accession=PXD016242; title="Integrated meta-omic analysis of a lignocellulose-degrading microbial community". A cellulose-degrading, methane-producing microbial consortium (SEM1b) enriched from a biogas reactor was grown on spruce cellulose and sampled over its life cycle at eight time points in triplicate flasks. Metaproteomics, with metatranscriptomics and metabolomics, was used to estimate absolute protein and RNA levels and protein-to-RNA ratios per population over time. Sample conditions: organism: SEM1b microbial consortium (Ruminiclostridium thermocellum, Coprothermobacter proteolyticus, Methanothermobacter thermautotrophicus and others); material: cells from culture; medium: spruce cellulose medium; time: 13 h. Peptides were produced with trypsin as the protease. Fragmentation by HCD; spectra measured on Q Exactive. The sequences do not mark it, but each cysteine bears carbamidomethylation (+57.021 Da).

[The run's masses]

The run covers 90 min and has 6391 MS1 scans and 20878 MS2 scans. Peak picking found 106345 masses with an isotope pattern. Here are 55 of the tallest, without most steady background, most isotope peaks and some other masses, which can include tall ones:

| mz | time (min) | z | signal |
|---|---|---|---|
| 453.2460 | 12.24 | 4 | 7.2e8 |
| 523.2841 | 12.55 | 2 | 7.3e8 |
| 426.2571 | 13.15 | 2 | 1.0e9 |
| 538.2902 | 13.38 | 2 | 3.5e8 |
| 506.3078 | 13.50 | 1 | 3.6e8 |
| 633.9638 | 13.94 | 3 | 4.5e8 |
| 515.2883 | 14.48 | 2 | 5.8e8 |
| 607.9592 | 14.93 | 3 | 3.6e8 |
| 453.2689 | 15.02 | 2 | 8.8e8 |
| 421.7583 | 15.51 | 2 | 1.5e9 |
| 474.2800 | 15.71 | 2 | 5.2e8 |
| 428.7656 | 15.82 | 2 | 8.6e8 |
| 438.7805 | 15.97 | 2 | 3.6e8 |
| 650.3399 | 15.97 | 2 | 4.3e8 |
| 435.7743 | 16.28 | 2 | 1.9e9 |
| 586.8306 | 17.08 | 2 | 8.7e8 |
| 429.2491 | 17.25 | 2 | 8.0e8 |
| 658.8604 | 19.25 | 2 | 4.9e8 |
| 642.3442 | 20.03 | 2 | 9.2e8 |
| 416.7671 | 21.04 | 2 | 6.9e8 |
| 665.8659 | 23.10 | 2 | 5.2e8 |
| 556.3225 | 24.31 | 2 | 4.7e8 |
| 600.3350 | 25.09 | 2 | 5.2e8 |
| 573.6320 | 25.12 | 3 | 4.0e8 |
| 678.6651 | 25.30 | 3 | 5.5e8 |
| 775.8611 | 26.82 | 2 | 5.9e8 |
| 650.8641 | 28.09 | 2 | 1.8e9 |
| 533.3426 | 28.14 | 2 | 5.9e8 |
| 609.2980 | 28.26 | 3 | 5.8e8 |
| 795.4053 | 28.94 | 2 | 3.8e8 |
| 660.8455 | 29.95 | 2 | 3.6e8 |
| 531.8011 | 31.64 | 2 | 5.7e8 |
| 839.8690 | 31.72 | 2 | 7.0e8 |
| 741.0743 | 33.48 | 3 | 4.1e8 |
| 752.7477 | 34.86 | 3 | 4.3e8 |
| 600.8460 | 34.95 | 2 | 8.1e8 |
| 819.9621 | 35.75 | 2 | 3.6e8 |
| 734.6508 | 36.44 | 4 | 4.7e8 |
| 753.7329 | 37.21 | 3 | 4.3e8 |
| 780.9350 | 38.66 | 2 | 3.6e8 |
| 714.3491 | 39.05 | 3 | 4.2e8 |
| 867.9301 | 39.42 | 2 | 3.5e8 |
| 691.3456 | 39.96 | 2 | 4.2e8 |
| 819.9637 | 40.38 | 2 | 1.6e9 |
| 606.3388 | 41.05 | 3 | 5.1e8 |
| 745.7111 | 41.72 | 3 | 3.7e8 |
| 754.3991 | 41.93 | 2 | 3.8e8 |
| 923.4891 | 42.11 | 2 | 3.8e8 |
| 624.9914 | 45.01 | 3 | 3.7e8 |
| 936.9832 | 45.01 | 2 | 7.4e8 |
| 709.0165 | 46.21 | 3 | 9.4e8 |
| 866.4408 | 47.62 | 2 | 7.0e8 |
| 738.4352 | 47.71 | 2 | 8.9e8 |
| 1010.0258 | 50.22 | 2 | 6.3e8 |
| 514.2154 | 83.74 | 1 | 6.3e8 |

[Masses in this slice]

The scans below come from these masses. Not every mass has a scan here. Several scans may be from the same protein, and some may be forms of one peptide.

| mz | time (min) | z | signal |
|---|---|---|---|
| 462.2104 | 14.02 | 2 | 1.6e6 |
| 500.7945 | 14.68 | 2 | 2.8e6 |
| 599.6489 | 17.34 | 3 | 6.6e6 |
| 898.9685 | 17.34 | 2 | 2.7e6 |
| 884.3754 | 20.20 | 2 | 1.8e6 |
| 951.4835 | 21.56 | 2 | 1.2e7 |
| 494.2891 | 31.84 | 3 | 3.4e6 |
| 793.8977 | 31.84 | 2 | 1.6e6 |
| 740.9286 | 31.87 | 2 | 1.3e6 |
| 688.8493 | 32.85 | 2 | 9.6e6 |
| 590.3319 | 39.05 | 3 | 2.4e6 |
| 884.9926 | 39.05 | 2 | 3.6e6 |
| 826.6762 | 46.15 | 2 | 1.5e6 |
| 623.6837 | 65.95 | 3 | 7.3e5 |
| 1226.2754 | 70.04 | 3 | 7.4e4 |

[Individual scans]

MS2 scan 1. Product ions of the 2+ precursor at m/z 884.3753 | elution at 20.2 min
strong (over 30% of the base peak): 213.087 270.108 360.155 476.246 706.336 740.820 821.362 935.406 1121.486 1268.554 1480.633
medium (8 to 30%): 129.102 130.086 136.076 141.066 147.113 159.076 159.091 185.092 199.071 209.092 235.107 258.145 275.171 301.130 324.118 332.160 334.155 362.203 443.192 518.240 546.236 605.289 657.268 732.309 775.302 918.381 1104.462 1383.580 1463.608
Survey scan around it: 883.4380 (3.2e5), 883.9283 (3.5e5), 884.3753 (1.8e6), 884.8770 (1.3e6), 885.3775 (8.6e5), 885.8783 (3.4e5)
Peak assignments:
y1 +K: 147.11
y2 +Q: 275.17
y3 +S: 362.20
y4 +N: 476.25
y5 +E: 605.29
y6 +T: 706.34
y7 +D: 821.36
y8 +N: 935.41
y9 +W: 1121.49
y10 +F: 1268.55
y11 +D: 1383.58
y12 +P: 1480.63
y12^2+: 740.82
b2 +AS: 159.08
y1-H2O: 129.10
y1-NH3: 130.09
y2-NH3: 258.15
y8-NH3: 918.38
y9-NH3: 1104.46
y12-NH3: 1463.61
y12-NH3^2+: 732.31
b2-H2O: 141.07
b3-H2O: 270.11
PD-CO internal: 185.09
PD internal: 213.09
WN internal: 301.13
FW internal: 334.16
PDF internal: 360.16
PDFW internal: 546.24
PDFWND internal: 775.30
imm W: 159.09
Best candidate: ASEPDFWNDTENSQK [0.99]
Source protein: Peptide chain release factor 2 (prfB, A3DCC4, Acetivibrio thermocellus)

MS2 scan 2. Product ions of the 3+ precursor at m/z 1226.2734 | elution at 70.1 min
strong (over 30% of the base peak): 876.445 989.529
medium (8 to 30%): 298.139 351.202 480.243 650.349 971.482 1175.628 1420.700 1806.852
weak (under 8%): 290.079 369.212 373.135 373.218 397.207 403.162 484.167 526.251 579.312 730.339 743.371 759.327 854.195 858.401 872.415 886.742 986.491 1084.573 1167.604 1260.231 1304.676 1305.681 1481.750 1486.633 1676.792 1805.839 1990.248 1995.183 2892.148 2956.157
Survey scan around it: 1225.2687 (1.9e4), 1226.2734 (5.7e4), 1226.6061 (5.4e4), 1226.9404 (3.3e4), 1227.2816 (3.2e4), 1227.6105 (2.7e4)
Peak assignments:
y3 +GFK: 351.20
y4 +E: 480.24
y5 +V: 579.31
y6 +A: 650.35
y8 +PE: 876.45
y9 +I: 989.53
y11 +SV: 1175.63
y12 +E: 1304.68
y15 +EQD: 1676.79
y16 +E: 1805.84
b6: 743.37
b7 +D: 858.40
b8 +L: 971.48
b9 +I: 1084.57
b10-H2O: 1167.60
CE internal: 290.08
PEA internal: 298.14
EQD internal: 373.14
PEAV internal: 397.21
LCE internal: 403.16
PEAVE internal: 526.25
y12 isotope: 1305.68
y16 isotope: 1806.85
Best candidate: LVSQWEDLITLCELGIEEQDESVIPEAVEGFK with an M+1 precursor [0.90]
Source protein: Peptide chain release factor 2 (prfB, A3DCC4, Acetivibrio thermocellus)

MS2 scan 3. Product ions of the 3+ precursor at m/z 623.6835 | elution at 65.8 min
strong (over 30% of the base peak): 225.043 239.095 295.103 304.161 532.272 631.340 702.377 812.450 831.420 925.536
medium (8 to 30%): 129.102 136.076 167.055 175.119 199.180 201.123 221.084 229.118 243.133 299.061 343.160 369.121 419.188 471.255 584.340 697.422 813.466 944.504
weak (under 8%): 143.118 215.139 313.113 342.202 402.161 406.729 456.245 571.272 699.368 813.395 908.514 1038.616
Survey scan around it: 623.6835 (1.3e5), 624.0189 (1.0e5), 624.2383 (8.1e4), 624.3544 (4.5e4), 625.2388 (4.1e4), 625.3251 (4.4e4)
Peak assignments: none
Best candidate: no peptide assigned

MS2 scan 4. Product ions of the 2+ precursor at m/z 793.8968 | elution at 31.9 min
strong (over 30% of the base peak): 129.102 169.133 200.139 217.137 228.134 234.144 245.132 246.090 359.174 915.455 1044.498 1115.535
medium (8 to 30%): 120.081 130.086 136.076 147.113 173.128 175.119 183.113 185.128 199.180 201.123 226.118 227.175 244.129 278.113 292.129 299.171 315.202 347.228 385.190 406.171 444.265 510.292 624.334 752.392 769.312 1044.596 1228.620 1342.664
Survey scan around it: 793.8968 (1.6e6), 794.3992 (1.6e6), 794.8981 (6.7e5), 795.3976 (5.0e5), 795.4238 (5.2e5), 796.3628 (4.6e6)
Peak assignments:
y1 +K: 147.11
y2 +S: 234.14
y3 +I: 347.23
y4 +Y: 510.29
y5 +N: 624.33
y6 +Q: 752.39
y7 +Y: 915.46
y8 +E: 1044.50
y9 +A: 1115.54
y10 +L: 1228.62
y11 +N: 1342.66
b2 +LM: 245.13
b3 +N: 359.17
y1-H2O: 129.10
y1-NH3: 130.09
a2: 217.14
IS-CO internal: 173.13
IS-H2O internal: 183.11
LA internal: 185.13
NL-CO internal: 200.14
IS internal: 201.12
NL internal: 228.13
MN internal: 246.09
NY internal: 278.11
YQ internal: 292.13
NLA internal: 299.17
YQN internal: 406.17
imm Y: 136.08
Best candidate: LMNLAEYQNYISK [0.99]
Source protein: Iron-sulfur cluster-binding protein (Cthe_1269, A3DEX2, Acetivibrio thermocellus)

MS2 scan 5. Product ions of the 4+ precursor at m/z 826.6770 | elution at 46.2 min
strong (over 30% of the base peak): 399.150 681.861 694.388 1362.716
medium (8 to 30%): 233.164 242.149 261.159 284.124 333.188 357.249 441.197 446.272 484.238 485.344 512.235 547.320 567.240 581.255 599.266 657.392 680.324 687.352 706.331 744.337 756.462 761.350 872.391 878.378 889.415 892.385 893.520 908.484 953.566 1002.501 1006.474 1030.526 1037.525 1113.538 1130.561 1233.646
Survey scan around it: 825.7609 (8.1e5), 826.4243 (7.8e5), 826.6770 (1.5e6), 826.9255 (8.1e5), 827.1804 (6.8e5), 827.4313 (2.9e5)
Peak assignments:
y3 +PLK: 357.25
y4 +K: 485.34
y6 +GD: 657.39
y7 +V: 756.46
y8 +H: 893.52
y12: 1362.72
y12^2+: 681.86
y19^2+: 1030.53
y19^3+: 687.35
b2 +LF: 261.16
b7: 889.42
b8 +L: 1002.50
b9 +Q: 1130.56
b6-NH3: 744.34
b7-NH3: 872.39
b9-NH3: 1113.54
a2: 233.16
QL internal: 242.15
PAD internal: 284.12
PADD internal: 399.15
PADDL internal: 512.24
PADDLS internal: 599.27
PGWEHV internal: 706.33
Best candidate: LFANWEQLQLPADDLSVPGWEHVGDKPLK with an M+1 precursor [0.90]
Source protein: Iron-sulfur cluster-binding protein (Cthe_1269, A3DEX2, Acetivibrio thermocellus)

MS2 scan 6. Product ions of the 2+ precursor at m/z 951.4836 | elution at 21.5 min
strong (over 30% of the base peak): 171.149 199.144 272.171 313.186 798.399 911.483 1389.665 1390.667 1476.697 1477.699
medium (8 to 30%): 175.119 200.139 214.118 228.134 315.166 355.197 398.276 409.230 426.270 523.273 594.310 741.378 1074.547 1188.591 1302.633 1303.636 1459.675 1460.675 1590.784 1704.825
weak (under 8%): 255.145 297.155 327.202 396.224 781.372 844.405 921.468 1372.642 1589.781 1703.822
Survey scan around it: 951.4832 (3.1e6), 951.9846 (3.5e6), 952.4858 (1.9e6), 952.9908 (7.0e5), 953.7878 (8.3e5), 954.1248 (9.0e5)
Peak assignments:
y1 +R: 175.12
y2 +P: 272.17
y3 +H: 409.23
y4 +N: 523.27
y5 +A: 594.31
y6 +F: 741.38
y7 +G: 798.40
y8 +L: 911.48
y9 +Y: 1074.55
y10 +N: 1188.59
y11 +N: 1302.63
y12 +S: 1389.67
y13 +S: 1476.70
b3 +VLN: 327.20
b4 +V: 426.27
y2-NH3: 255.15
y7-NH3: 781.37
y12-NH3: 1372.64
y13-NH3: 1459.68
a4: 398.28
LN-CO internal: 200.14
NV internal: 214.12
LN internal: 228.13
y11 isotope: 1303.64
y12 isotope: 1390.67
y13-NH3 isotope: 1460.68
y13 isotope: 1477.70
Best candidate: VLNVSSNNYLGFANHPR [0.75] or another sequence or form [0.25]

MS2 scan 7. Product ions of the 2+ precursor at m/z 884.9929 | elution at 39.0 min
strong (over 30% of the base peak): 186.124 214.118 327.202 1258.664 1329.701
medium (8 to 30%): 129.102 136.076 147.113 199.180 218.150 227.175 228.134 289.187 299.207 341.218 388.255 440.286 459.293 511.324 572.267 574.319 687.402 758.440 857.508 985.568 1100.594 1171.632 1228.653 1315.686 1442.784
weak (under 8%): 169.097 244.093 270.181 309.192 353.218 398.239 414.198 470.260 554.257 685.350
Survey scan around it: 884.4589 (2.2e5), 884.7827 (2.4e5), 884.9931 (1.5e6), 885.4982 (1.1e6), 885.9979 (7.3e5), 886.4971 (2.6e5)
Peak assignments:
y1 +K: 147.11
y2 +A: 218.15
y3 +A: 289.19
y4 +V: 388.26
y5 +A: 459.29
y6 +D: 574.32
y7 +I: 687.40
y8 +A: 758.44
y9 +V: 857.51
y10 +Q: 985.57
y11 +D: 1100.59
y12 +A: 1171.63
y13 +S: 1258.66
y14 +A: 1329.70
y15 +L: 1442.78
b2 +NV: 214.12
b3 +L: 327.20
b4 +L: 440.29
b5 +A: 511.32
y1-H2O: 129.10
b3-H2O: 309.19
a2: 186.12
a3: 299.21
LL-CO internal: 199.18
LL internal: 227.18
QV internal: 228.13
DQ internal: 244.09
ADQV internal: 414.20
Best candidate: NVLLASADQVAIDAVAAK [0.99]
Source protein: Iron-sulfur cluster-binding protein (Cthe_1269, A3DEX2, Acetivibrio thermocellus)

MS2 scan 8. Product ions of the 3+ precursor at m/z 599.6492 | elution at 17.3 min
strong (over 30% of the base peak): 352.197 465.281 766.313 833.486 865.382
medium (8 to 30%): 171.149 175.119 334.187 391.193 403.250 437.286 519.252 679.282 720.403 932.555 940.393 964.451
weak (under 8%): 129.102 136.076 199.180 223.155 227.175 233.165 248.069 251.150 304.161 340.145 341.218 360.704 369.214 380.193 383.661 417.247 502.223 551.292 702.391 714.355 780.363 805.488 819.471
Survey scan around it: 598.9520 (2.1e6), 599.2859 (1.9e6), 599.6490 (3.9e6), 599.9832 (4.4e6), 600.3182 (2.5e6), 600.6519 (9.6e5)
Peak assignments:
y1 +R: 175.12
y2 +E: 304.16
y3 +S: 391.19
y4 +Q: 519.25
y5 +C: 679.28
y5^2+: 340.15
y6 +S: 766.31
y6^2+: 383.66
y7 +V: 865.38
y8 +V: 964.45
b3 +ITH: 352.20
b4 +I: 465.28
b7 +PTG: 720.40
b7^2+: 360.70
b8 +I: 833.49
b8^2+: 417.25
b9 +V: 932.56
y4-NH3: 502.22
b3-H2O: 334.19
b7-H2O: 702.39
a4: 437.29
a8: 805.49
HI-CO internal: 223.16
SC internal: 248.07
HI internal: 251.15
IPTG internal: 369.21
Best candidate: ITHIPTGIVVSCQSER [0.99]
Source protein: Peptide chain release factor 2 (prfB, A3DCC4, Acetivibrio thermocellus)

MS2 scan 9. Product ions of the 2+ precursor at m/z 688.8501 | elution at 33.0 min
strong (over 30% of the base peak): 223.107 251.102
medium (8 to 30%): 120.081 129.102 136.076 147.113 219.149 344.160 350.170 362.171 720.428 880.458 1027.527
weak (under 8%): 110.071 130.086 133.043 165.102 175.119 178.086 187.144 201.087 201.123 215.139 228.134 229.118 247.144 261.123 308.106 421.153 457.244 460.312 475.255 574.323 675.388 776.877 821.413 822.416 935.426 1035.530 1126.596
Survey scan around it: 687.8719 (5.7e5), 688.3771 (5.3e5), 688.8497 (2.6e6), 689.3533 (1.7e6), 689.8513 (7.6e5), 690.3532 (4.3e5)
Peak assignments:
y1 +K: 147.11
y4 +TLV: 460.31
y6 +PY: 720.43
y7 +C: 880.46
y8 +F: 1027.53
y9 +V: 1126.60
b2 +SY: 251.10
b3 +V: 350.17
y1-H2O: 129.10
y1-NH3: 130.09
a2: 223.11
TL-CO internal: 187.14
TL internal: 215.14
VF-CO internal: 219.15
VF internal: 247.14
PY internal: 261.12
FC internal: 308.11
PYT-H2O internal: 344.16
PYT internal: 362.17
CPY internal: 421.15
PYTL internal: 475.26
PYTLV internal: 574.32
imm F: 120.08
imm C(cam): 133.04
imm Y: 136.08
Best candidate: SYVFCPYTLVK [0.99]
Source protein: Peptide chain release factor 2 (prfB, A3DCC4, Acetivibrio thermocellus)

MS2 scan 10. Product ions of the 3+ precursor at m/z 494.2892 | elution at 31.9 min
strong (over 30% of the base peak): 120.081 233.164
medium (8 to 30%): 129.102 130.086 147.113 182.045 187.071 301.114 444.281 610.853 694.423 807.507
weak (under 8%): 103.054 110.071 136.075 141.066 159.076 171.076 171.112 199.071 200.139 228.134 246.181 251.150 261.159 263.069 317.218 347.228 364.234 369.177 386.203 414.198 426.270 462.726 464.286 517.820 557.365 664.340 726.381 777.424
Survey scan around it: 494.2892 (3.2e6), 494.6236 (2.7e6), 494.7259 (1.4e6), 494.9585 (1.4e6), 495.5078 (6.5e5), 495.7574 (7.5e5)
Peak assignments:
y1 +K: 147.11
y2 +V: 246.18
y3 +T: 347.23
y4 +P: 444.28
y5 +L: 557.37
y6 +H: 694.42
y7 +I: 807.51
y9^2+ +NI: 517.82
y11^2+ +GE: 610.85
b2 +FI: 261.16
y1-H2O: 129.10
y1-NH3: 130.09
y4-H2O: 426.27
a2: 233.16
GE-CO internal: 159.08
IG internal: 171.11
GE internal: 187.07
NI-CO internal: 200.14
NI internal: 228.13
IH internal: 251.15
GEN internal: 301.11
IIH internal: 364.23
IGEN internal: 414.20
imm H: 110.07
imm F: 120.08
Best candidate: FIGENIIHLPTVK [0.99]
Source protein: Iron-sulfur cluster-binding protein (Cthe_1269, A3DEX2, Acetivibrio thermocellus)

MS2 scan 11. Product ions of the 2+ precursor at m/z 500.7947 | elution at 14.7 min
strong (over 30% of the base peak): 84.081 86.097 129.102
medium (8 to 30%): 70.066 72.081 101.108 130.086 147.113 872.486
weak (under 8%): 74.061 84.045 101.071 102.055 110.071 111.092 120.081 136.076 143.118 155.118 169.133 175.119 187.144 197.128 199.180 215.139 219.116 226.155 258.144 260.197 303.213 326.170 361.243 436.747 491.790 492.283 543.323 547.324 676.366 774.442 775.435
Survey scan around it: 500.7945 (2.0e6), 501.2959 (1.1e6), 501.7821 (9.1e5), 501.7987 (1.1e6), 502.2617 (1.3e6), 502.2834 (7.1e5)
Peak assignments:
y1 +K: 147.11
y2 +L: 260.20
y3 +T: 361.24
y4 +W: 547.32
y5 +E: 676.37
y6 +V: 775.44
y7 +P: 872.49
y7^2+: 436.75
b2 +KP: 226.16
y1-H2O: 129.10
y1-NH3: 130.09
a1: 101.11
prec-H2O^2+: 491.79
prec-NH3^2+: 492.28
PV-CO internal: 169.13
TL-CO internal: 187.14
PV internal: 197.13
TL internal: 215.14
PVE internal: 326.17
imm P: 70.07
imm V: 72.08
imm T: 74.06
imm E-H2O: 84.05
imm K-NH3: 84.08
imm L/I: 86.10
imm E: 102.06
Best candidate: KPVEWTLK [0.99]
Source protein: Iron-sulfur cluster-binding protein (Cthe_1269, A3DEX2, Acetivibrio thermocellus)

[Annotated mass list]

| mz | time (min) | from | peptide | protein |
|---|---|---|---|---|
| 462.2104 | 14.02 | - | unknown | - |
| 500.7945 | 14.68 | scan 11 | KPVEWTLK | Iron-sulfur cluster-binding protein (A3DEX2) |
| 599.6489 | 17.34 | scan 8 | ITHIPTGIVVSCQSER | prfB |
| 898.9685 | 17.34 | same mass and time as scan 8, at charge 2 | ITHIPTGIVVSCQSER | prfB |
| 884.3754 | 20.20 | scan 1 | ASEPDFWNDTENSQK | prfB |
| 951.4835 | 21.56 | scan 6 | VLNVSSNNYLGFANHPR (uncertain) | - |
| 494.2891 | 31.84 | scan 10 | FIGENIIHLPTVK | Iron-sulfur cluster-binding protein (A3DEX2) |
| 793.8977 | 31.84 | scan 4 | LMNLAEYQNYISK | Iron-sulfur cluster-binding protein (A3DEX2) |
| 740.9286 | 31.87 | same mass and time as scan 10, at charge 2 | FIGENIIHLPTVK | Iron-sulfur cluster-binding protein (A3DEX2) |
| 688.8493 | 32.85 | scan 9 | SYVFCPYTLVK | prfB |
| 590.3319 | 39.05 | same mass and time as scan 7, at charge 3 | NVLLASADQVAIDAVAAK | Iron-sulfur cluster-binding protein (A3DEX2) |
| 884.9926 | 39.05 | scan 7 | NVLLASADQVAIDAVAAK | Iron-sulfur cluster-binding protein (A3DEX2) |
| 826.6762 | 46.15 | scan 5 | LFANWEQLQLPADDLSVPGWEHVGDKPLK with an M+1 precursor | Iron-sulfur cluster-binding protein (A3DEX2) |
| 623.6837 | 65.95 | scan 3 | unknown | - |
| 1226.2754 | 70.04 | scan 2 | LVSQWEDLITLCELGIEEQDESVIPEAVEGFK with an M+1 precursor | prfB |

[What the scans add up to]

- Scans 1, 2, 8 and 9: 4 peptides of Peptide chain release factor 2 (prfB, A3DCC4, Acetivibrio thermocellus). These scans cover residues 23-37, 55-86, 245-260 and 307-317 of its 357 residues.
- Scans 4, 5, 7, 10 and 11: 5 peptides of Iron-sulfur cluster-binding protein (Cthe_1269, A3DEX2, Acetivibrio thermocellus). These scans cover residues 22-34, 149-161, 233-250, 318-325 and 363-391 of its 427 residues.